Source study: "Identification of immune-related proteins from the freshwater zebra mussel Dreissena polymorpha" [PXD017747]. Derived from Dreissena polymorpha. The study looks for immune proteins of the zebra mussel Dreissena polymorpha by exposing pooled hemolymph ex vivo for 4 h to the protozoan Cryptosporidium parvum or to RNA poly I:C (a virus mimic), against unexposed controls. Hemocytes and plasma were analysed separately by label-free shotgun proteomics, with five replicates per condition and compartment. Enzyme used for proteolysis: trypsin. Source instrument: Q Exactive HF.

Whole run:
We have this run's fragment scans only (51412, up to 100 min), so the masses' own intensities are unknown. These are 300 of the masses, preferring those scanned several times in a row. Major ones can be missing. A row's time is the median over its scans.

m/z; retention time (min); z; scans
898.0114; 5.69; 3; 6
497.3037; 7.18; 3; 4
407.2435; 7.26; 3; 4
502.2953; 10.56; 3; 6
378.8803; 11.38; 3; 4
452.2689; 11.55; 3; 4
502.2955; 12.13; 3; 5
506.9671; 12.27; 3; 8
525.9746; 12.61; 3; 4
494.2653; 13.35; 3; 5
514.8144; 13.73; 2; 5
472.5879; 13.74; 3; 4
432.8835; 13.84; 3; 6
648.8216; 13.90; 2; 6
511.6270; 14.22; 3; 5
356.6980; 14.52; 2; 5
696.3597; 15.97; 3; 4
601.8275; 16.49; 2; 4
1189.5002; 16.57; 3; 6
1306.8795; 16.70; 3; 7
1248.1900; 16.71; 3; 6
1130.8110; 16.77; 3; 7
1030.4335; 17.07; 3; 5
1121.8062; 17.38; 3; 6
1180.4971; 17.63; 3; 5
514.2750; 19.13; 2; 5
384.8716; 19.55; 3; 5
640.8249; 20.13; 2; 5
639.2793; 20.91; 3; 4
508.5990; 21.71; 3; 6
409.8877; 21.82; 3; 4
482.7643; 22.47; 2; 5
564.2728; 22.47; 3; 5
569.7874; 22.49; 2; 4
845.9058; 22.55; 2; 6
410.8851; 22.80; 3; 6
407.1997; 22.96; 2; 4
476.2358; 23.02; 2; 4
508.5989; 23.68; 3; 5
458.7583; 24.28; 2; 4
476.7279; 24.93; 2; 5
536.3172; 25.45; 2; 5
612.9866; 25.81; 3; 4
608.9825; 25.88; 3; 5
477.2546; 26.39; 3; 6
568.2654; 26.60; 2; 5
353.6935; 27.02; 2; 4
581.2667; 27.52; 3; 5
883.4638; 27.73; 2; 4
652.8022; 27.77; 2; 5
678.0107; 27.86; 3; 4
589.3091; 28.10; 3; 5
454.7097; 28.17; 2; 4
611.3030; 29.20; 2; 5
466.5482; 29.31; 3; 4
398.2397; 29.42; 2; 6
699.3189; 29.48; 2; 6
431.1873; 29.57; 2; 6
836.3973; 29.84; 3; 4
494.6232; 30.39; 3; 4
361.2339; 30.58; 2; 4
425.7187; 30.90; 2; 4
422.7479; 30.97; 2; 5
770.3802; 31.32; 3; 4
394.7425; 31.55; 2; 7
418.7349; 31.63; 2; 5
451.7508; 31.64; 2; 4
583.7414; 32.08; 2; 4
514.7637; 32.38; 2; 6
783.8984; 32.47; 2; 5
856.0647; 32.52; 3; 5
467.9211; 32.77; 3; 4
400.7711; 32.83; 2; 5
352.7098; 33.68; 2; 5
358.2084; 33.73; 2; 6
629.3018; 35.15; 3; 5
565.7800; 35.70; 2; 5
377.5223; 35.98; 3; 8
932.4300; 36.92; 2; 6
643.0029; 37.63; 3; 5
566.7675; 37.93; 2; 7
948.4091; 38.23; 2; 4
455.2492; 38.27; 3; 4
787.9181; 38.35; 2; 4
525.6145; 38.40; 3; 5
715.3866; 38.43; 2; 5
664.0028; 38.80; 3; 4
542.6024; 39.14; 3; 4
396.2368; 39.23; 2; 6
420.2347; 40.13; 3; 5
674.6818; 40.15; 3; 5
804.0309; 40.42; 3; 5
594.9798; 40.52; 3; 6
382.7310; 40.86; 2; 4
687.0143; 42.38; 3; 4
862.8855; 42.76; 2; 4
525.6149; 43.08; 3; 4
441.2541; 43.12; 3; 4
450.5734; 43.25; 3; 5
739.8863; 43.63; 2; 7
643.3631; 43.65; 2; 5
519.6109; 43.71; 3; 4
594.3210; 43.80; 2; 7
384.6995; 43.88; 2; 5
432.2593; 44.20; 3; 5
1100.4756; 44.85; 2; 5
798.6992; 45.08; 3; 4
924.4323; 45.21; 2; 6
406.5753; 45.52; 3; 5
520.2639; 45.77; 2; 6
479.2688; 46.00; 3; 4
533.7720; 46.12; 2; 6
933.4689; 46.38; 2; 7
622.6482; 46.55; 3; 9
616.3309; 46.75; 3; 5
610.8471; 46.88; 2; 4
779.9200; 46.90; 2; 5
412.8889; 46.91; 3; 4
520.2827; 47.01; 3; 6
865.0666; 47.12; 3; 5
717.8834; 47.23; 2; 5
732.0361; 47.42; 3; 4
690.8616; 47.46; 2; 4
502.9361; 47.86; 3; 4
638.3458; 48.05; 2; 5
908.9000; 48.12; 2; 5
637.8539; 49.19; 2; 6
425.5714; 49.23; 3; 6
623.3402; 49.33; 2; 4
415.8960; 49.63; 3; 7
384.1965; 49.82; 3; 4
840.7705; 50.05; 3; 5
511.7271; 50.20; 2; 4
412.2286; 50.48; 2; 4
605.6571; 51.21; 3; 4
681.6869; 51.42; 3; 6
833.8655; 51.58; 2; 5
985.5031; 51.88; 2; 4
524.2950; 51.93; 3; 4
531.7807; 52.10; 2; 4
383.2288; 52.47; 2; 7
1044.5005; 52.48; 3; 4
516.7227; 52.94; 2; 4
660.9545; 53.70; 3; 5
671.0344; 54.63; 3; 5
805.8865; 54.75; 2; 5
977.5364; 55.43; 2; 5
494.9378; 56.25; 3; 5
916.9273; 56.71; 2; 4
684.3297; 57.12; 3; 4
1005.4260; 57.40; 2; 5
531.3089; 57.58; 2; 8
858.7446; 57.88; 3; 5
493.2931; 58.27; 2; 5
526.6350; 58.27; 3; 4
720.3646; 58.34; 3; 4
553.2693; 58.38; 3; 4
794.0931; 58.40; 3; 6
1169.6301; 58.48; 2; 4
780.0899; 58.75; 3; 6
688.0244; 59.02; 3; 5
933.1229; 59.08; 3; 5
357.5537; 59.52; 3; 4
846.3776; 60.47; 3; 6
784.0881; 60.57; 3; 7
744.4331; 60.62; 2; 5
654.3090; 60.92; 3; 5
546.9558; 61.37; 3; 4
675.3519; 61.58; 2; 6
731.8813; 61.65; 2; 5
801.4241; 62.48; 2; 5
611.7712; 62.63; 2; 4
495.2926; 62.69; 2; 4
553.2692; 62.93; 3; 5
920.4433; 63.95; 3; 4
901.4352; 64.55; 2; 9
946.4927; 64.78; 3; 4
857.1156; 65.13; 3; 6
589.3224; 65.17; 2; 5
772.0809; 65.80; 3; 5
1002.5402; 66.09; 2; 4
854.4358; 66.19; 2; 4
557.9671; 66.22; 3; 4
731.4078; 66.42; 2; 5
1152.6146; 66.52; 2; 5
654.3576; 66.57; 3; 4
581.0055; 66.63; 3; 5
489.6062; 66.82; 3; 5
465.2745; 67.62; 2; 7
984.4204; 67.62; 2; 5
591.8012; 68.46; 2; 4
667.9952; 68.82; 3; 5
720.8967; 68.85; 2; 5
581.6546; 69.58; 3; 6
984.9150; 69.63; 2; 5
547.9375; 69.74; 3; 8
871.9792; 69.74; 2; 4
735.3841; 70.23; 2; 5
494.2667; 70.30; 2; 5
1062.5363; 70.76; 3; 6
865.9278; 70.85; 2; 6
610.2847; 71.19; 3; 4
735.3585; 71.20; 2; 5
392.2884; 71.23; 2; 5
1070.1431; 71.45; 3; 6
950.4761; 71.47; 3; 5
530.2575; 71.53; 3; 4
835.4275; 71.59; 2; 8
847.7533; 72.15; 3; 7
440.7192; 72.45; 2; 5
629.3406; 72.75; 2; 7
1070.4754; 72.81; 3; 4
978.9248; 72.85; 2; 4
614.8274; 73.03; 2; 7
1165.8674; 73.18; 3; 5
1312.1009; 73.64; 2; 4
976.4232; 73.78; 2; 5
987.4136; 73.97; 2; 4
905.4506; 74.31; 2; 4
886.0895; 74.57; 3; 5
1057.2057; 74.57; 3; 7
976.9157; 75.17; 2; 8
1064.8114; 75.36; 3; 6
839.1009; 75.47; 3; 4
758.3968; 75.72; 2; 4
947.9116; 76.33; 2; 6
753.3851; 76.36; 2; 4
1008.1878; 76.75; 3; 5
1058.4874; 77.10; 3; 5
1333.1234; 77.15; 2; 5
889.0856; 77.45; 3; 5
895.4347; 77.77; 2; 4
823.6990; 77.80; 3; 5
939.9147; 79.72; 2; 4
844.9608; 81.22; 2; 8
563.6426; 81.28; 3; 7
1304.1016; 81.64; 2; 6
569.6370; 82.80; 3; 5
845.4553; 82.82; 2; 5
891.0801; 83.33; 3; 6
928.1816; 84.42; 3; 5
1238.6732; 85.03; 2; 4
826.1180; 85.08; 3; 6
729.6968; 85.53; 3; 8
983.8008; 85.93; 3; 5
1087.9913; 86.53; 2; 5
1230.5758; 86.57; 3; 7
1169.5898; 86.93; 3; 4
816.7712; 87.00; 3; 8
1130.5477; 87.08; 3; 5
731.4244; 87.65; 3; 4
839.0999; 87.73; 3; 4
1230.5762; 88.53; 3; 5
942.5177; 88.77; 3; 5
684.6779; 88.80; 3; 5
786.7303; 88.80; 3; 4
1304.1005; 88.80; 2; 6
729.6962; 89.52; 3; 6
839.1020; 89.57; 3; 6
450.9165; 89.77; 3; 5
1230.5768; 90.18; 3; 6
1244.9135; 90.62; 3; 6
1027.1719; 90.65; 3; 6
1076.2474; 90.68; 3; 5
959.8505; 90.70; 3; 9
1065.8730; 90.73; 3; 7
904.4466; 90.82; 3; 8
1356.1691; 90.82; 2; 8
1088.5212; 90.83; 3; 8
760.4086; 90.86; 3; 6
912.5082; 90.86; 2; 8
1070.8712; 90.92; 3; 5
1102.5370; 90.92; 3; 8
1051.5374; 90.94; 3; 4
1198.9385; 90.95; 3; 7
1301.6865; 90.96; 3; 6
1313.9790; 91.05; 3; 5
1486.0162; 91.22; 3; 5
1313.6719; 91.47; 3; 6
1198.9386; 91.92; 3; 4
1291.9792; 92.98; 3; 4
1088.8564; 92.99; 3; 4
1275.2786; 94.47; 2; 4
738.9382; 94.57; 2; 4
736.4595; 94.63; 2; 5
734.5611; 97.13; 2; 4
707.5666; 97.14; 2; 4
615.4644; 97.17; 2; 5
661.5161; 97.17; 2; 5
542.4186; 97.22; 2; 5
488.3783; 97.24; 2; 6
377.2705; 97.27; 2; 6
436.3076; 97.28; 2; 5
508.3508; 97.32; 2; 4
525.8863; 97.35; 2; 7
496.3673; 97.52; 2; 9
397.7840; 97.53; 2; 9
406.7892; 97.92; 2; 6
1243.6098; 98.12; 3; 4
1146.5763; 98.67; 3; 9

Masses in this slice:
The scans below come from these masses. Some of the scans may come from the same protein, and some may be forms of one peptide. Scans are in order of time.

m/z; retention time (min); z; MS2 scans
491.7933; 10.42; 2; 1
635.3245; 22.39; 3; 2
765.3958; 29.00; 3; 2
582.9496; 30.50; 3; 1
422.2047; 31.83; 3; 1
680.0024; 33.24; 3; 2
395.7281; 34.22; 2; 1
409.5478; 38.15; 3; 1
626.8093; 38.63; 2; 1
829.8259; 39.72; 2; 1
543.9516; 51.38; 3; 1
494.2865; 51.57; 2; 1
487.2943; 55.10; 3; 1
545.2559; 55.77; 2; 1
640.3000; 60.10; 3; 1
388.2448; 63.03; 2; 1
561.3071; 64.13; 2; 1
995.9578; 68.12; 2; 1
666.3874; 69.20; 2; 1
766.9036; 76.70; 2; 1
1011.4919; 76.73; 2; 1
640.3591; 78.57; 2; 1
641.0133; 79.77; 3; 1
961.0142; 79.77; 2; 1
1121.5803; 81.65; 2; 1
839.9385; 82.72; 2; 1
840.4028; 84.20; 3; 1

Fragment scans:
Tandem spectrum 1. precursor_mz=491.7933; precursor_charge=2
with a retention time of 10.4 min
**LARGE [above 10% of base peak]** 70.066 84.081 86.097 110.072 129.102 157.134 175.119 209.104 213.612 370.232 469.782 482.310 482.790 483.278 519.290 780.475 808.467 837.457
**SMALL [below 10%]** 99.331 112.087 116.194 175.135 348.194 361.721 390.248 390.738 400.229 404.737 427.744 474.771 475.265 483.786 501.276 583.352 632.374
Peak assignments:
m/z 175.119: y(1) +R
m/z 482.310: y(4) +PPI
m/z 583.352: y(5) +T
m/z 370.232: y(6)^2 +R
m/z 427.744: y(7)^2 +D
m/z 400.229: b(3) +KDR
m/z 501.276: b(4) +T
m/z 348.194: b(6)^2 +PP
m/z 808.467: b(7) +I
m/z 404.737: b(7)^2
m/z 361.721: y(6)-NH3^2
m/z 837.457: y(7)-NH3
m/z 780.475: a(7)
m/z 482.790: prec-H2O^2
m/z 483.278: prec-NH3^2
m/z 70.066: immonium P
m/z 84.081: immonium K-NH3
m/z 86.097: immonium L/I
m/z 112.087: immonium R-NH3
Top candidate: KDRTPPIR
Estimated confidence: very high, 99%
Other candidates: n/a
Source protein: 40S ribosomal protein S26 (DPMN_188718, A0A9D4IAB1)

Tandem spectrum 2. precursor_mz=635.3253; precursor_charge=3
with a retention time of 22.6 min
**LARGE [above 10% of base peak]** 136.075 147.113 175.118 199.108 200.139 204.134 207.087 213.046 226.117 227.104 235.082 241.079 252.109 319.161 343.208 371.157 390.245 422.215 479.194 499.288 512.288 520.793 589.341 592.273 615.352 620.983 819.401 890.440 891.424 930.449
Peak assignments: none
Top candidate: no peptide assigned

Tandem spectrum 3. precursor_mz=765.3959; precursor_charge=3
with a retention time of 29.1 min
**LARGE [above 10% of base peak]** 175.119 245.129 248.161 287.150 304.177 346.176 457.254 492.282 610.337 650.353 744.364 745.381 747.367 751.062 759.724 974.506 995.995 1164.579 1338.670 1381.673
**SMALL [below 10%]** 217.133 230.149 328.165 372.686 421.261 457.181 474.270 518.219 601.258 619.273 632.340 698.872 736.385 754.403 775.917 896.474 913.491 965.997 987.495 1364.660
Peak assignments:
m/z 175.119: y(1) +R
m/z 245.129: y(4)^2 +QGE
m/z 744.364: y(7) +PGT
m/z 372.686: y(7)^2
m/z 1381.673: y(14)
m/z 304.177: b(2) +FR
m/z 913.491: b(7)
m/z 457.254: b(7)^2
m/z 775.917: b(14)^2
m/z 995.995: b(19)^2
m/z 1364.660: y(14)-NH3
m/z 287.150: b(2)-NH3
m/z 896.474: b(7)-NH3
m/z 1164.579: b(11)-NH3
m/z 987.495: b(19)-NH3^2
m/z 759.724: prec-NH3^3
Top candidate: FRPIRQDGPGGPTK[Carbamyl]PGTQGER
Estimated confidence: low, 40%
Other candidates: anything else (low, 60%)
Source protein: 40S ribosomal protein S26 (DPMN_188718, A0A9D4IAB1), if the peptide is right

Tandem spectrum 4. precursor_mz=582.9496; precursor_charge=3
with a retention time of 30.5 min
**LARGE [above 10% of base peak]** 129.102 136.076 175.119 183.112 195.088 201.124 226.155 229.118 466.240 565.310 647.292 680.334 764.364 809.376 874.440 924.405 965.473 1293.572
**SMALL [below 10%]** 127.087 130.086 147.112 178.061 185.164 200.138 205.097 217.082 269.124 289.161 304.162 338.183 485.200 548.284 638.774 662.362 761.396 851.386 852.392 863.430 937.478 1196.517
Peak assignments:
m/z 175.119: y(1) +R
m/z 338.183: y(2) +Y
m/z 466.240: y(3) +Q
m/z 565.310: y(4) +V
m/z 680.334: y(5) +D
m/z 809.376: y(6) +E
m/z 924.405: y(7) +D
m/z 1196.517: y(10) +GNT
m/z 1293.572: y(11) +P
m/z 647.292: y(11)^2
m/z 229.118: b(2) +LD
m/z 548.284: y(4)-NH3
m/z 638.774: y(11)-NH3^2
m/z 201.124: a(2)
m/z 217.082: int. TD
m/z 226.155: int. PK
m/z 269.124: int. PGN
m/z 485.200: int. PGNTD
m/z 136.076: immonium Y
Top candidate: LDPKPGNTDEDVQYR
Estimated confidence: very high, 99%
Other candidates: n/a
Source protein: Trifunctional enzyme subunit alpha, mitochondrial (DPMN_081024, A0A9D3Y5B5)

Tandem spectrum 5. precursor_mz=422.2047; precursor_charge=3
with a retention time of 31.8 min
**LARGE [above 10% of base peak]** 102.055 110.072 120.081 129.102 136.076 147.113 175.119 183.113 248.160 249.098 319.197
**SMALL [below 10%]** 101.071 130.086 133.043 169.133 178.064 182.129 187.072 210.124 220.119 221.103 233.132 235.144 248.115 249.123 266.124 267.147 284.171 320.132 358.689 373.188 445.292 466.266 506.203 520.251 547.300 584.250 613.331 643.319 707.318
Peak assignments:
m/z 147.113: y(1) +K
m/z 248.160: y(2) +T
m/z 319.197: y(3) +A
m/z 466.266: y(4) +F
m/z 613.331: y(5) +F
m/z 266.124: b(2) +QH
m/z 129.102: y(1)-H2O
m/z 130.086: y(1)-NH3
m/z 248.115: b(2)-H2O
m/z 249.098: b(2)-NH3
m/z 320.132: b(3)-NH3
m/z 506.203: b(5)-NH3
m/z 101.071: a(1)
m/z 187.072: int. EG
m/z 102.055: immonium E
m/z 110.072: immonium H
m/z 120.081: immonium F
Top candidate: QHAEGEFFATK
Estimated confidence: very high, 99%
Other candidates: n/a
Source protein: Eukaryotic translation initiation factor 3 subunit B (DPMN_035275, A0A9D4M701)

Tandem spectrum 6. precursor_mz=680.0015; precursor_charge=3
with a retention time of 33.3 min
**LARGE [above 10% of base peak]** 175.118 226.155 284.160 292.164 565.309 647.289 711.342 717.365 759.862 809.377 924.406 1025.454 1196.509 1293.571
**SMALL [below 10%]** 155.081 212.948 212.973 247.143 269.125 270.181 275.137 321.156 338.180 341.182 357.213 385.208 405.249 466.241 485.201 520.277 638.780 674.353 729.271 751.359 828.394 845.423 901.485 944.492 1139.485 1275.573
Against scan 4, the neutral mass is about 291.16 Da heavier. Shared peaks include that scan's y(2), y(3), y(4), y(6), y(7), y(10), y(11) and y(11)^2. Shifted by that mass: that scan's b(2) to 520.277 (b(4) here).
Peak assignments:
m/z 175.118: y(1) +R
m/z 338.180: y(2) +Y
m/z 466.241: y(3) +Q
m/z 565.309: y(4) +V
m/z 809.377: y(6) +ED
m/z 924.406: y(7) +D
m/z 1025.454: y(8) +T
m/z 1139.485: y(9) +N
m/z 1196.509: y(10) +G
m/z 1293.571: y(11) +P
m/z 647.289: y(11)^2
m/z 711.342: y(12)^2 +K
m/z 759.862: y(13)^2 +P
m/z 292.164: b(2) +YK
m/z 405.249: b(3) +L
m/z 520.277: b(4) +D
m/z 321.156: y(2)-NH3
m/z 638.780: y(11)-NH3^2
m/z 275.137: b(2)-NH3
m/z 155.081: int. PG
m/z 226.155: int. PK
m/z 269.125: int. PGN
m/z 341.182: int. DPK
m/z 357.213: int. KLD
m/z 485.201: int. PGNTD
Top candidate: YKLDPKPGNTDEDVQYR
Estimated confidence: very high, 99%
Other candidates: n/a
Source protein: Trifunctional enzyme subunit alpha, mitochondrial (DPMN_081024, A0A9D3Y5B5)

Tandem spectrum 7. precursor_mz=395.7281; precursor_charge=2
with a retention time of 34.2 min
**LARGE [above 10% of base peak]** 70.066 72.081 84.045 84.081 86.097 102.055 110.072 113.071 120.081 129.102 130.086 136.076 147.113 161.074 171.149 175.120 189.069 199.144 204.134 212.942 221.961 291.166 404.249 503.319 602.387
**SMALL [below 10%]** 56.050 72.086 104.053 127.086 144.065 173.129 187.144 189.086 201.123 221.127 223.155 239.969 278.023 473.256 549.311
Peak assignments:
m/z 147.113: y(1) +K
m/z 204.134: y(2) +G
m/z 291.166: y(3) +S
m/z 404.249: y(4) +I
m/z 503.319: y(5) +V
m/z 602.387: y(6) +V
m/z 189.069: b(2) +GM
m/z 129.102: y(1)-H2O
m/z 130.086: y(1)-NH3
m/z 161.074: a(2)
m/z 171.149: int. VV-CO
m/z 173.129: int. IS-CO
m/z 199.144: int. VV
m/z 201.123: int. IS
m/z 72.081: immonium V
m/z 84.081: immonium K-NH3
m/z 86.097: immonium L/I
m/z 104.053: immonium M
Top candidate: GMVVISGK
Estimated confidence: very high, 99%
Other candidates: n/a
Source protein: Trifunctional enzyme subunit alpha, mitochondrial (DPMN_081024, A0A9D3Y5B5)

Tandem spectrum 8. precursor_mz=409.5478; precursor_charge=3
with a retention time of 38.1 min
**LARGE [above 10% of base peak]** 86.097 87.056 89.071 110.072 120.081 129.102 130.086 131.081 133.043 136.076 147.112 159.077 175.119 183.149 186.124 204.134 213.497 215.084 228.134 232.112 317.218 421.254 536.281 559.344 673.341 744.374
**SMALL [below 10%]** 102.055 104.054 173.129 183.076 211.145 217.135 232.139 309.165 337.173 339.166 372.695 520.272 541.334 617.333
Peak assignments:
m/z 175.119: y(1) +R
m/z 421.254: y(3) +FV
m/z 536.281: y(4) +D
m/z 673.341: y(5) +H
m/z 337.173: y(5)^2
m/z 744.374: y(6) +A
m/z 372.695: y(6)^2
m/z 159.077: b(2) +SA
m/z 131.081: a(2)
m/z 183.149: int. PI-CO
m/z 211.145: int. PI
m/z 86.097: immonium L/I
m/z 87.056: immonium N
m/z 110.072: immonium H
m/z 120.081: immonium F
Top candidate: SANPIAHDFVR
Estimated confidence: very high, 99%
Other candidates: n/a
Source protein: Phosphatidylinositol-specific phospholipase C X domain-containing protein (DPMN_137937, A0A9D4G5N2)

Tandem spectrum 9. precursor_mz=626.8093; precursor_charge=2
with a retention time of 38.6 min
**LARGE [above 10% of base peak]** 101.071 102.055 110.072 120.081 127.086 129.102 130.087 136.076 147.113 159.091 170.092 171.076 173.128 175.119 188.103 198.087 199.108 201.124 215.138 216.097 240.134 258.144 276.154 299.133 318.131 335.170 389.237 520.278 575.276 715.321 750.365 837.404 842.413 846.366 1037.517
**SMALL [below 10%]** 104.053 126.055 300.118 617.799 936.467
Peak assignments:
m/z 147.113: y(1) +K
m/z 276.154: y(2) +E
m/z 389.237: y(3) +L
m/z 520.278: y(4) +M
m/z 750.365: y(6) +TE
m/z 837.404: y(7) +S
m/z 936.467: y(8) +V
m/z 1037.517: y(9) +T
m/z 216.097: b(2) +QS
m/z 129.102: y(1)-H2O
m/z 130.087: y(1)-NH3
m/z 258.144: y(2)-H2O
m/z 198.087: b(2)-H2O
m/z 299.133: b(3)-H2O
m/z 300.118: b(3)-NH3
m/z 715.321: b(7)-H2O
m/z 846.366: b(8)-H2O
m/z 101.071: a(1)
m/z 188.103: a(2)
m/z 617.799: prec-H2O^2
m/z 173.128: int. TV-CO
m/z 201.124: int. TV
m/z 318.131: int. STE
m/z 102.055: immonium E
m/z 104.053: immonium M
Top candidate: QSTVSTEMLEK
Estimated confidence: very high, 99%
Other candidates: n/a
Source protein: Eukaryotic translation initiation factor 3 subunit B (DPMN_035275, A0A9D4M701)

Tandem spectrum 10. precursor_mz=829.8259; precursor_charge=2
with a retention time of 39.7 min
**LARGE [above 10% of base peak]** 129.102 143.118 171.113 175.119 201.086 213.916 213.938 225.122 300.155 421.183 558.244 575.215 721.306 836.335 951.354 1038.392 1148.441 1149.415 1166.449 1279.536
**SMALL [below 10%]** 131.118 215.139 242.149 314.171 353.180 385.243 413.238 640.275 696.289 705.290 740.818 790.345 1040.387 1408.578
Peak assignments: none
Top candidate: unknown

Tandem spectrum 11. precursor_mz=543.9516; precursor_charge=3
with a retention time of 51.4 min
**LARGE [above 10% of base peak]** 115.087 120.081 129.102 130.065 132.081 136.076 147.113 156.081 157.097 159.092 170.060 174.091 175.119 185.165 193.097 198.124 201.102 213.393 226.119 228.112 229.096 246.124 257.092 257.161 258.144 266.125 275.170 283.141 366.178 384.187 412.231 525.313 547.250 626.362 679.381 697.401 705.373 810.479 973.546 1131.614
Peak assignments:
m/z 147.113: y(1) +K
m/z 275.170: y(2) +Q
m/z 412.231: y(3) +H
m/z 525.313: y(4) +L
m/z 626.362: y(5) +T
m/z 697.401: y(6) +A
m/z 810.479: y(7) +L
m/z 973.546: y(8) +Y
m/z 1131.614: y(10) +GT
m/z 129.102: y(1)-H2O
m/z 257.161: y(2)-H2O
m/z 258.144: y(2)-NH3
m/z 679.381: y(6)-H2O
m/z 246.124: a(2)
m/z 198.124: int. PQ-CO
m/z 226.119: int. PQ
m/z 266.125: int. HQ
m/z 283.141: int. PQG
m/z 384.187: int. PQGT
m/z 547.250: int. PQGTY
m/z 136.076: immonium Y
m/z 159.092: immonium W
Top candidate: WSPQGTYLATLHQK
Estimated confidence: very high, 99%
Other candidates: n/a
Source protein: Eukaryotic translation initiation factor 3 subunit B (DPMN_035275, A0A9D4M701)

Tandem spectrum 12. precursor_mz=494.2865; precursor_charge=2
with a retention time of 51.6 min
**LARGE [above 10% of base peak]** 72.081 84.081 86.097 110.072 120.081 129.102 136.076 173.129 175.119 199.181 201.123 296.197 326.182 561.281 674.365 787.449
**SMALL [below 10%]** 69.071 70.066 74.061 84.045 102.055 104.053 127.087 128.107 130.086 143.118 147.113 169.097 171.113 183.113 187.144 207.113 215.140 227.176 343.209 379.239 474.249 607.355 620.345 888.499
Peak assignments:
m/z 175.119: y(1) +R
m/z 343.209: y(3) +PA
m/z 474.249: y(4) +M
m/z 561.281: y(5) +S
m/z 674.365: y(6) +I
m/z 787.449: y(7) +I
m/z 888.499: y(8) +T
m/z 201.123: b(2) +VT
m/z 326.182: y(3)-NH3
m/z 183.113: b(2)-H2O
m/z 296.197: b(3)-H2O
m/z 173.129: a(2)
m/z 169.097: int. PA
m/z 187.144: int. TI-CO
m/z 199.181: int. II-CO
m/z 215.140: int. TI
m/z 227.176: int. II
m/z 70.066: immonium P
m/z 72.081: immonium V
m/z 74.061: immonium T
m/z 86.097: immonium L/I
m/z 104.053: immonium M
Top candidate: VTIISMPAR
Estimated confidence: very high, 99%
Other candidates: n/a
Source protein: Eukaryotic translation initiation factor 3 subunit B (DPMN_035275, A0A9D4M701)

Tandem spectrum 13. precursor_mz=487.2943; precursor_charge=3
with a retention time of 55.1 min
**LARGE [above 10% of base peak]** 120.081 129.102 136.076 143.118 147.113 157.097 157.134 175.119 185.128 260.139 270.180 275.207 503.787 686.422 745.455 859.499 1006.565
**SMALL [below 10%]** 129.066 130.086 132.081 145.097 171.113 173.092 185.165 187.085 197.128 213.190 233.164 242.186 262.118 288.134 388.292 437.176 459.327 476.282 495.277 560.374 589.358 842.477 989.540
Peak assignments:
m/z 147.113: y(1) +K
m/z 275.207: y(2) +K
m/z 388.292: y(3) +L
m/z 459.327: y(4) +A
m/z 560.374: y(5) +T
m/z 745.455: y(7) +GQ
m/z 859.499: y(8) +N
m/z 1006.565: y(9) +F
m/z 503.787: y(9)^2
m/z 185.128: b(2) +AL
m/z 129.102: y(1)-H2O
m/z 130.086: y(1)-NH3
m/z 842.477: y(8)-NH3
m/z 989.540: y(9)-NH3
m/z 495.277: y(9)-NH3^2
m/z 157.134: a(2)
m/z 143.118: int. GL-CO
m/z 145.097: int. TA-CO
m/z 157.097: int. VG
m/z 171.113: int. GL
m/z 173.092: int. TA
m/z 242.186: int. LK
m/z 262.118: int. FN
m/z 270.180: int. LVG
m/z 120.081: immonium F
Top candidate: ALVGLFNGQTALKK
Estimated confidence: very high, 99%
Other candidates: n/a
Source protein: Trifunctional enzyme subunit alpha, mitochondrial (DPMN_081024, A0A9D3Y5B5)

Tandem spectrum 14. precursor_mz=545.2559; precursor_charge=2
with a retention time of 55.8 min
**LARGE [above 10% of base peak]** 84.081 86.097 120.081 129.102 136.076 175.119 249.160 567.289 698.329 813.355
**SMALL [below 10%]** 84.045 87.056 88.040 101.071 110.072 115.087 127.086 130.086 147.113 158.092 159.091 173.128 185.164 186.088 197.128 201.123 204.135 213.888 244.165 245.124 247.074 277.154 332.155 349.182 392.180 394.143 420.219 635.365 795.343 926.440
Peak assignments:
m/z 175.119: y(1) +R
m/z 349.182: y(3) +SS
m/z 420.219: y(4) +A
m/z 567.289: y(5) +F
m/z 698.329: y(6) +M
m/z 813.355: y(7) +D
m/z 926.440: y(8) +I
m/z 277.154: b(2) +YI
m/z 392.180: b(3) +D
m/z 158.092: y(1)-NH3
m/z 245.124: y(2)-NH3
m/z 332.155: y(3)-NH3
m/z 795.343: y(7)-H2O
m/z 249.160: a(2)
m/z 247.074: int. DM
m/z 394.143: int. DMF
m/z 86.097: immonium L/I
m/z 88.040: immonium D
m/z 120.081: immonium F
m/z 136.076: immonium Y
Top candidate: YIDMFASSR
Estimated confidence: very high, 99%
Other candidates: n/a
Source protein: Trifunctional enzyme subunit alpha, mitochondrial (DPMN_081024, A0A9D3Y5B5)

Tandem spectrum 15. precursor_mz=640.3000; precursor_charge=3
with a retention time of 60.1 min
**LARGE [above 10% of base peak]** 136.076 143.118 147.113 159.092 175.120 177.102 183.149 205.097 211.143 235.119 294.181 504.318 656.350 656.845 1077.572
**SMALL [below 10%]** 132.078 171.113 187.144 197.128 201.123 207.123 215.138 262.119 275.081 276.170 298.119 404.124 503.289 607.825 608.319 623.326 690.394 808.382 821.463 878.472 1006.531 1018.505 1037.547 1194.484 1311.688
Peak assignments:
m/z 147.113: y(1) +K
m/z 294.181: y(2) +F
m/z 504.318: y(4) +PI
m/z 690.394: y(5) +W
m/z 878.472: y(7) +ST
m/z 1006.531: y(8) +Q
m/z 1077.572: y(9) +A
m/z 607.825: y(10)^2 +H
m/z 1311.688: y(11) +P
m/z 656.350: y(11)^2
m/z 205.097: b(2) +GF
m/z 276.170: y(2)-H2O
m/z 177.102: a(2)
m/z 183.149: int. PI-CO
m/z 207.123: int. PH-CO
m/z 211.143: int. PI
m/z 235.119: int. PH
m/z 262.119: int. FN
m/z 275.081: int. NC[Carbamidomethyl]
m/z 404.124: int. NC[Carbamidomethyl]E
m/z 159.092: immonium W
m/z 656.845: y(11)^2 isotope
Top candidate: GFNC[Carbamidomethyl]EPHAQSTWPIFK
Estimated confidence: very high, 99%
Other candidates: n/a
Source protein: Eukaryotic translation initiation factor 3 subunit B (DPMN_035275, A0A9D4M701)

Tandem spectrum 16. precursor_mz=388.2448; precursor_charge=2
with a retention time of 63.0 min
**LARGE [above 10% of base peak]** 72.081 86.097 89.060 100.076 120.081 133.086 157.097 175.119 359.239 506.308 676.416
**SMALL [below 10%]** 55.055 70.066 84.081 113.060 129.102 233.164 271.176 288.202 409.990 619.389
Peak assignments:
m/z 175.119: y(1) +R
m/z 288.202: y(2) +L
m/z 359.239: y(3) +A
m/z 506.308: y(4) +F
m/z 619.389: y(5) +L
m/z 676.416: y(6) +G
m/z 157.097: b(2) +VG
m/z 271.176: y(2)-NH3
m/z 129.102: a(2)
m/z 72.081: immonium V
m/z 86.097: immonium L/I
m/z 120.081: immonium F
Top candidate: VGLFALR
Estimated confidence: very high, 99%
Other candidates: n/a
Source protein: Histone-lysine N-methyltransferase NSD2 (DPMN_165592, A0A9D4EXW4)

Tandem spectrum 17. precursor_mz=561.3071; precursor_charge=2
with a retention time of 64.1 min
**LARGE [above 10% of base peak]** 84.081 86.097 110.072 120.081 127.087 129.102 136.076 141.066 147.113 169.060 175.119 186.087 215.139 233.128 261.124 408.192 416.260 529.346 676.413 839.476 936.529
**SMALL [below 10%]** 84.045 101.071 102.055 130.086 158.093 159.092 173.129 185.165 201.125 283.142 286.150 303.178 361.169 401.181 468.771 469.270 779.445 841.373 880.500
Peak assignments:
m/z 175.119: y(1) +R
m/z 303.178: y(2) +Q
m/z 416.260: y(3) +L
m/z 529.346: y(4) +L
m/z 676.413: y(5) +F
m/z 839.476: y(6) +Y
m/z 936.529: y(7) +P
m/z 468.771: y(7)^2
m/z 186.087: b(2) +AN
m/z 283.142: b(3) +P
m/z 286.150: y(2)-NH3
m/z 169.060: b(2)-NH3
m/z 158.093: a(2)
m/z 233.128: int. PY-CO
m/z 261.124: int. PY
m/z 408.192: int. PYF
m/z 84.045: immonium Q-NH3
m/z 86.097: immonium L/I
m/z 101.071: immonium Q
m/z 120.081: immonium F
m/z 136.076: immonium Y
m/z 469.270: y(7)^2 isotope
Top candidate: ANPYFLLQR
Estimated confidence: very high, 99%
Other candidates: n/a
Source protein: TBC1 domain family member 9 (DPMN_053640, A0A9D4CMH3)

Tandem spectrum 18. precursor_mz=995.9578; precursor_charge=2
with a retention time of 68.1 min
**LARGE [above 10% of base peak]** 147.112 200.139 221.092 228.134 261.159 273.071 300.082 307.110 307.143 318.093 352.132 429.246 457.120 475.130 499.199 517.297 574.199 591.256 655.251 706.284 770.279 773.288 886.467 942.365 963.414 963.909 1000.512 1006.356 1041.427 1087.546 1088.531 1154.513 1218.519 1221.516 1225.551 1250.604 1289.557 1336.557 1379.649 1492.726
Peak assignments:
m/z 147.112: y(1) +K
m/z 517.297: y(5)
m/z 886.467: y(9)
m/z 1000.512: y(10) +N
m/z 1087.546: y(11) +S
m/z 1250.604: y(12) +Y
m/z 1379.649: y(13) +E
m/z 1492.726: y(14) +I
m/z 221.092: b(2) +GY
m/z 352.132: b(3) +M
m/z 499.199: b(4) +F
Top candidate: GYMFIEYSNPNSAAEAVK
Estimated confidence: high, 90%
Other candidates: n/a
Source protein: Eukaryotic translation initiation factor 3 subunit B (DPMN_035275, A0A9D4M701)

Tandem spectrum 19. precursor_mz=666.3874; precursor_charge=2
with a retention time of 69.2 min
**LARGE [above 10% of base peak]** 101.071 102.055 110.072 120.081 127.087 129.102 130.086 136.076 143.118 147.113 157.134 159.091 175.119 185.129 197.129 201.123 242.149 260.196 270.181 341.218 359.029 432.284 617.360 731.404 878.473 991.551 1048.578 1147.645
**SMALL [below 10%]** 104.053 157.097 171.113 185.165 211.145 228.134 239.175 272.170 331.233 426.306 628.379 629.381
Relative to scan 13, this peptide measures about 128.10 Da lighter. Shared peaks include scan 13's b(2) and y(1). Shifted by that mass: scan 13's y(3) to 260.196 (y(2) here), y(4) to 331.233 (y(3) here), y(5) to 432.284 (y(4) here), y(7) to 617.360 (y(6) here), y(8) to 731.404 (y(7) here).
Peak assignments:
m/z 147.113: y(1) +K
m/z 260.196: y(2) +L
m/z 331.233: y(3) +A
m/z 432.284: y(4) +T
m/z 617.360: y(6) +GQ
m/z 731.404: y(7) +N
m/z 878.473: y(8) +F
m/z 991.551: y(9) +L
m/z 1048.578: y(10) +G
m/z 1147.645: y(11) +V
m/z 185.129: b(2) +AL
m/z 341.218: b(4) +VG
m/z 129.102: y(1)-H2O
m/z 130.086: y(1)-NH3
m/z 157.134: a(2)
m/z 143.118: int. GL-CO
m/z 157.097: int. VG
m/z 171.113: int. GL
m/z 270.181: int. LVG
m/z 101.071: immonium Q
m/z 120.081: immonium F
Top candidate: ALVGLFNGQTALK
Estimated confidence: very high, 99%
Other candidates: n/a
Source protein: Trifunctional enzyme subunit alpha, mitochondrial (DPMN_081024, A0A9D3Y5B5)

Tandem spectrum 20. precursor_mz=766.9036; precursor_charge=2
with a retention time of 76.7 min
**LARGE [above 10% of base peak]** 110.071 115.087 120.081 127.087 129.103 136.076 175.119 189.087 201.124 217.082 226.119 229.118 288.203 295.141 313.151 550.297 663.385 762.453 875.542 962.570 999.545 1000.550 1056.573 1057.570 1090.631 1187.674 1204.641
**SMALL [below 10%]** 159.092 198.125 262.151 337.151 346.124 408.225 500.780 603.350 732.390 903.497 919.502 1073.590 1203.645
Peak assignments:
m/z 175.119: y(1) +R
m/z 288.203: y(2) +I
m/z 550.297: y(4) +FD
m/z 663.385: y(5) +I
m/z 762.453: y(6) +V
m/z 875.542: y(7) +I
m/z 962.570: y(8) +S
m/z 1090.631: y(9) +Q
m/z 1187.674: y(10) +P
m/z 217.082: b(2) +SE
m/z 346.124: b(3) +E
m/z 1073.590: y(9)-NH3
m/z 189.087: a(2)
m/z 198.125: int. PQ-CO
m/z 201.124: int. SI
m/z 226.119: int. PQ
m/z 229.118: int. DI
m/z 295.141: int. PQS-H2O
m/z 313.151: int. PQS
m/z 120.081: immonium F
Top candidate: SEEPQSIVIFDIR
Estimated confidence: very high, 99%
Other candidates: n/a
Source protein: Eukaryotic translation initiation factor 3 subunit B (DPMN_035275, A0A9D4M701)

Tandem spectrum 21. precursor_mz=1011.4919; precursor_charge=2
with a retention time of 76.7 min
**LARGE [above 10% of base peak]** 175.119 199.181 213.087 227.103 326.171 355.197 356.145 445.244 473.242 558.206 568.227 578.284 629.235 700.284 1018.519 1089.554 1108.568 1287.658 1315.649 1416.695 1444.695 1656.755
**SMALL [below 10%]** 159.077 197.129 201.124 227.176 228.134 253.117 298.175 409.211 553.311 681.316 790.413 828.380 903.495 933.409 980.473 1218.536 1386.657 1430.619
Peak assignments:
m/z 253.117: y(2) +FS
m/z 578.284: y(5) +PDL
m/z 933.409: y(8) +PEE
m/z 227.176: b(2) +II
m/z 790.413: b(6)
m/z 903.495: b(7) +L
m/z 1018.519: b(8) +D
m/z 1089.554: b(9) +A
m/z 1315.649: b(11) +PE
m/z 1444.695: b(12) +E
m/z 1656.755: b(14) +PD
m/z 199.181: a(2)
m/z 1287.658: a(11)
m/z 1416.695: a(12)
m/z 213.087: int. PD
m/z 227.103: int. PE
m/z 326.171: int. PDL
m/z 356.145: int. PEE
m/z 473.242: int. PDLF
m/z 568.227: int. PEEPD
Top candidate: IIEYRDLDAPEEPDLFS
Estimated confidence: very high, 99%
Other candidates: n/a
Source protein: SERRATE/Ars2 C-terminal domain-containing protein (DPMN_101522, A0A9D4LJI0)

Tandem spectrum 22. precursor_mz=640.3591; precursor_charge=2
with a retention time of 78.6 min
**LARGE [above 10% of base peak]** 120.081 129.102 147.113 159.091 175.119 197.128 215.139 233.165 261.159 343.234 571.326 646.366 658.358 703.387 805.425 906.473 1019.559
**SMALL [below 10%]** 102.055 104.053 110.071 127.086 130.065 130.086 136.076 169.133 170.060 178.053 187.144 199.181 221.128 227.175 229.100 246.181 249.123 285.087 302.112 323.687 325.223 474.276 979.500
Peak assignments:
m/z 147.113: y(1) +K
m/z 246.181: y(2) +V
m/z 343.234: y(3) +P
m/z 474.276: y(4) +M
m/z 571.326: y(5) +P
m/z 658.358: y(6) +S
m/z 805.425: y(7) +F
m/z 906.473: y(8) +T
m/z 1019.559: y(9) +I
m/z 261.159: b(2) +FL
m/z 129.102: y(1)-H2O
m/z 130.086: y(1)-NH3
m/z 325.223: y(3)-H2O
m/z 233.165: a(2)
m/z 169.133: int. PV-CO
m/z 187.144: int. IT-CO
m/z 197.128: int. PV
m/z 199.181: int. LI-CO
m/z 215.139: int. IT
m/z 221.128: int. TF-CO
m/z 227.175: int. LI
m/z 229.100: int. PM
m/z 249.123: int. TF
m/z 104.053: immonium M
m/z 120.081: immonium F
Top candidate: FLITFSPMPVK
Estimated confidence: very high, 99%
Other candidates: n/a
Source protein: Eukaryotic translation initiation factor 3 subunit B (DPMN_035275, A0A9D4M701)

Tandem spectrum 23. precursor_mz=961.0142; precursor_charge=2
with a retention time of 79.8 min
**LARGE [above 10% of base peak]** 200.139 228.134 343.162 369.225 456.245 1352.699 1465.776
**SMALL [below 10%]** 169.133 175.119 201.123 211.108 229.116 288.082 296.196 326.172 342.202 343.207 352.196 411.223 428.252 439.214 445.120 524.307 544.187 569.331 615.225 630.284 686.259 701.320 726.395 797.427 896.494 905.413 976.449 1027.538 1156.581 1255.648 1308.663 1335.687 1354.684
Peak assignments:
m/z 175.119: y(1) +R
m/z 369.225: y(3) +PP
m/z 726.395: y(6) +QQT
m/z 797.427: y(7) +A
m/z 896.494: y(8) +V
m/z 1027.538: y(9) +M
m/z 1156.581: y(10) +E
m/z 1255.648: y(11) +V
m/z 1352.699: y(12) +P
m/z 1465.776: y(13) +L
m/z 228.134: b(2) +NL
m/z 343.162: b(3) +D
m/z 456.245: b(4) +L
m/z 569.331: b(5) +L
m/z 352.196: y(3)-NH3
m/z 211.108: b(2)-NH3
m/z 439.214: b(4)-NH3
m/z 200.139: a(2)
m/z 428.252: a(4)
m/z 201.123: int. LD-CO
m/z 229.116: int. LD
m/z 326.172: int. PVE
m/z 342.202: int. LDL
Top candidate: NLDLLPVEMVAQQTPPR
Estimated confidence: very high, 99%
Other candidates: n/a
Source protein: Sulfotransferase domain-containing protein (DPMN_154542, A0A9D4J975)

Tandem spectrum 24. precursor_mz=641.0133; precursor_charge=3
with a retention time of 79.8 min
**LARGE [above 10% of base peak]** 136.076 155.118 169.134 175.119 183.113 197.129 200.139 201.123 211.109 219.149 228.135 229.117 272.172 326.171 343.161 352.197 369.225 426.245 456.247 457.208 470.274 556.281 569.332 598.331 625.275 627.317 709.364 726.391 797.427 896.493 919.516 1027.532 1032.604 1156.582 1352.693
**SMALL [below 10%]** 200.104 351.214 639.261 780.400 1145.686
Same neutral mass as scan 23, at another charge and at about the same time. Shared peaks include that scan's y(1), y(3), y(6), y(7), y(8), y(9), y(10) and y(12).
Peak assignments:
m/z 175.119: y(1) +R
m/z 272.172: y(2) +P
m/z 369.225: y(3) +P
m/z 470.274: y(4) +T
m/z 598.331: y(5) +Q
m/z 726.391: y(6) +Q
m/z 797.427: y(7) +A
m/z 896.493: y(8) +V
m/z 1027.532: y(9) +M
m/z 1156.582: y(10) +E
m/z 1352.693: y(12) +PV
m/z 228.135: b(2) +NL
m/z 343.161: b(3) +D
m/z 456.247: b(4) +L
m/z 569.332: b(5) +L
m/z 351.214: y(3)-H2O
m/z 352.197: y(3)-NH3
m/z 709.364: y(6)-NH3
m/z 780.400: y(7)-NH3
m/z 211.109: b(2)-NH3
m/z 200.139: a(2)
m/z 169.134: int. PV-CO
m/z 197.129: int. PV
m/z 200.104: int. AQ
m/z 201.123: int. LD-CO
m/z 229.117: int. LD
m/z 326.171: int. PVE
m/z 556.281: int. PVEMV
m/z 627.317: int. PVEMVA
Top candidate: NLDLLPVEMVAQQTPPR
Estimated confidence: very high, 99%
Other candidates: n/a
Source protein: Sulfotransferase domain-containing protein (DPMN_154542, A0A9D4J975)

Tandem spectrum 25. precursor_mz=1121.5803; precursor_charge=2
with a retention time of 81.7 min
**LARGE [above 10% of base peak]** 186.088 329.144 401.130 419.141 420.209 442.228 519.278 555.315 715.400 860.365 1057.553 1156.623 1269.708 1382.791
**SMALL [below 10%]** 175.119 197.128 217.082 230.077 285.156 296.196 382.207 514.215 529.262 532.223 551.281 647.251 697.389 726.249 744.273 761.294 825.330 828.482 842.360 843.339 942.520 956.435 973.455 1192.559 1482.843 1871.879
Peak assignments:
m/z 420.209: y(4)
m/z 519.278: y(5) +V
m/z 715.400: y(7) +PV
m/z 828.482: y(8) +I
m/z 942.520: y(9) +N
m/z 1057.553: y(10) +D
m/z 1156.623: y(11) +V
m/z 1269.708: y(12) +I
m/z 1382.791: y(13) +I
m/z 217.082: b(2) +DT
m/z 419.141: b(4) +DS
m/z 532.223: b(5) +I
m/z 647.251: b(6) +D
m/z 761.294: b(7) +N
m/z 860.365: b(8) +V
m/z 973.455: b(9) +I
m/z 697.389: y(7)-H2O
m/z 401.130: b(4)-H2O
m/z 514.215: b(5)-H2O
m/z 744.273: b(7)-NH3
m/z 842.360: b(8)-H2O
m/z 843.339: b(8)-NH3
m/z 197.128: int. PV
m/z 230.077: int. DN
m/z 296.196: int. PVV
m/z 329.144: int. DNV
m/z 442.228: int. IDNV
Top candidate: DTDSIDNVIIVDNIPVVGSEK
Estimated confidence: very high, 99%
Other candidates: n/a
Source protein: Eukaryotic translation initiation factor 3 subunit B (DPMN_035275, A0A9D4M701)

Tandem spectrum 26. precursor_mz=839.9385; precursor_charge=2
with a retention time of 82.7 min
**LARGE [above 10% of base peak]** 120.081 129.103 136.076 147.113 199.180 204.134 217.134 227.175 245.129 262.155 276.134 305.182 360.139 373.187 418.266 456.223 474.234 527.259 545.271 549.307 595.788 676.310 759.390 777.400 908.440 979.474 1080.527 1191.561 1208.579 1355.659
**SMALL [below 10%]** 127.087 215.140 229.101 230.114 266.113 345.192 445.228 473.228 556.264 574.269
Peak assignments:
m/z 147.113: y(1) +K
m/z 204.134: y(2) +G
m/z 305.182: y(3) +T
m/z 418.266: y(4) +L
m/z 549.307: y(5) +M
m/z 777.400: y(7) +PM
m/z 908.440: y(8) +M
m/z 979.474: y(9) +A
m/z 1080.527: y(10) +T
m/z 1208.579: y(11) +Q
m/z 1355.659: y(12) +F
m/z 227.175: b(2) +LL
m/z 129.103: y(1)-H2O
m/z 759.390: y(7)-H2O
m/z 1191.561: y(11)-NH3
m/z 595.788: y(11)-H2O^2
m/z 199.180: a(2)
m/z 215.140: int. LT
m/z 217.134: int. PF-CO
m/z 229.101: int. MP
m/z 230.114: int. QT
m/z 245.129: int. PF
m/z 276.134: int. FQ
m/z 360.139: int. MPM
m/z 373.187: int. PFQ
m/z 473.228: int. PMML
m/z 474.234: int. PFQT
m/z 545.271: int. PFQTA
m/z 574.269: int. PMMLT
m/z 676.310: int. PFQTAM
m/z 120.081: immonium F
Top candidate: LLPFQTAMPMMLTGK
Estimated confidence: very high, 99%
Other candidates: n/a
Source protein: Trifunctional enzyme subunit alpha, mitochondrial (DPMN_081024, A0A9D3Y5B5)

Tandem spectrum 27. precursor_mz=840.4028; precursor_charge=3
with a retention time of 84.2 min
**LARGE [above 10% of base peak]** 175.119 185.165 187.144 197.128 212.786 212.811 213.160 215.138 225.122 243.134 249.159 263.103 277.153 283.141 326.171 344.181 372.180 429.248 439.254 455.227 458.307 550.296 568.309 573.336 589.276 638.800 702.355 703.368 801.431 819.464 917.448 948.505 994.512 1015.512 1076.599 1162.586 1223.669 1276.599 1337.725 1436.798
Peak assignments:
m/z 175.119: y(1) +R
m/z 458.307: y(4) +LLG
m/z 573.336: y(5) +D
m/z 819.464: y(7) +FV
m/z 948.505: y(8) +E
m/z 1076.599: y(9) +K
m/z 1223.669: y(10) +F
m/z 1337.725: y(11) +N
m/z 1436.798: y(12) +V
m/z 277.153: b(2) +YI
m/z 249.159: a(2)
Top candidate: YIDTNDDNMVNFKEFVDLLGR via the M+1 peak
Estimated confidence: high, 95%
Other candidates: n/a
Source protein: TBC1 domain family member 9 (DPMN_053640, A0A9D4CMH3)

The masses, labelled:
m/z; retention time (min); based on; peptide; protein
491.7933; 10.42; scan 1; KDRTPPIR; 40S ribosomal protein S26 (A0A9D4IAB1)
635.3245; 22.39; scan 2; no label; -
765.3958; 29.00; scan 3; FRPIRQDGPGGPTK[Carbamyl]PGTQGER (only a guess); 40S ribosomal protein S26 (A0A9D4IAB1), if the peptide is right
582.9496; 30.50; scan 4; LDPKPGNTDEDVQYR; Trifunctional enzyme subunit alpha, mitochondrial (A0A9D3Y5B5)
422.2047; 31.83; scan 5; QHAEGEFFATK; Eukaryotic translation initiation factor 3 subunit B (A0A9D4M701)
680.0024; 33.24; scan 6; YKLDPKPGNTDEDVQYR; Trifunctional enzyme subunit alpha, mitochondrial (A0A9D3Y5B5)
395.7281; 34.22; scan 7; GMVVISGK; Trifunctional enzyme subunit alpha, mitochondrial (A0A9D3Y5B5)
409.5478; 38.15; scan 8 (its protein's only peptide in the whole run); SANPIAHDFVR; Phosphatidylinositol-specific phospholipase C X domain-containing protein (A0A9D4G5N2) (rests on one peptide)
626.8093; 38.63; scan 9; QSTVSTEMLEK; Eukaryotic translation initiation factor 3 subunit B (A0A9D4M701)
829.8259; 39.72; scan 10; no label; -
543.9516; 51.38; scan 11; WSPQGTYLATLHQK; Eukaryotic translation initiation factor 3 subunit B (A0A9D4M701)
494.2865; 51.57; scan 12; VTIISMPAR; Eukaryotic translation initiation factor 3 subunit B (A0A9D4M701)
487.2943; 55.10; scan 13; ALVGLFNGQTALKK; Trifunctional enzyme subunit alpha, mitochondrial (A0A9D3Y5B5)
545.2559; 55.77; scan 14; YIDMFASSR; Trifunctional enzyme subunit alpha, mitochondrial (A0A9D3Y5B5)
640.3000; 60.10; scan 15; GFNC[Carbamidomethyl]EPHAQSTWPIFK; Eukaryotic translation initiation factor 3 subunit B (A0A9D4M701)
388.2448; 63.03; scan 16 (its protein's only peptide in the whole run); VGLFALR; Histone-lysine N-methyltransferase NSD2 (A0A9D4EXW4) (rests on one peptide)
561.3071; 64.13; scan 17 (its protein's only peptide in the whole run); ANPYFLLQR; TBC1 domain family member 9 (A0A9D4CMH3) (rests on one peptide)
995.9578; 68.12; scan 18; GYMFIEYSNPNSAAEAVK; Eukaryotic translation initiation factor 3 subunit B (A0A9D4M701)
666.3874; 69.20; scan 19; ALVGLFNGQTALK; Trifunctional enzyme subunit alpha, mitochondrial (A0A9D3Y5B5)
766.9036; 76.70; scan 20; SEEPQSIVIFDIR; Eukaryotic translation initiation factor 3 subunit B (A0A9D4M701)
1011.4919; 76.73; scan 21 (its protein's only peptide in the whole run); IIEYRDLDAPEEPDLFS; SERRATE/Ars2 C-terminal domain-containing protein (A0A9D4LJI0) (rests on one peptide)
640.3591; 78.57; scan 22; FLITFSPMPVK; Eukaryotic translation initiation factor 3 subunit B (A0A9D4M701)
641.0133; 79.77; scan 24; NLDLLPVEMVAQQTPPR; Sulfotransferase domain-containing protein (A0A9D4J975)
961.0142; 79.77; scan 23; NLDLLPVEMVAQQTPPR; Sulfotransferase domain-containing protein (A0A9D4J975)
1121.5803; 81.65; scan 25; DTDSIDNVIIVDNIPVVGSEK; Eukaryotic translation initiation factor 3 subunit B (A0A9D4M701)
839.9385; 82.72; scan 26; LLPFQTAMPMMLTGK; Trifunctional enzyme subunit alpha, mitochondrial (A0A9D3Y5B5)
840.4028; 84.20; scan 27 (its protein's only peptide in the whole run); YIDTNDDNMVNFKEFVDLLGR via the M+1 peak; TBC1 domain family member 9 (A0A9D4CMH3) (rests on one peptide)

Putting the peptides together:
- Scans 4, 6, 7, 13, 14, 19 and 26: 7 peptides of Trifunctional enzyme subunit alpha, mitochondrial (DPMN_081024, A0A9D3Y5B5). These scans cover residues 90-97, 194-208, 272-280, 342-355 and 663-679 of its 767 residues.
- Scans 5, 9, 11, 12, 15, 18, 20, 22 and 25: 9 peptides of Eukaryotic translation initiation factor 3 subunit B (DPMN_035275, A0A9D4M701). These scans cover residues 60-80, 113-130, 229-242, 274-297, 304-319, 382-390, 638-648 and 661-671 of its 713 residues.
- Scans 17 and 27: 2 peptides of TBC1 domain family member 9 (DPMN_053640, A0A9D4CMH3). These scans cover residues 20-28 and 868-888 of its 1295 residues.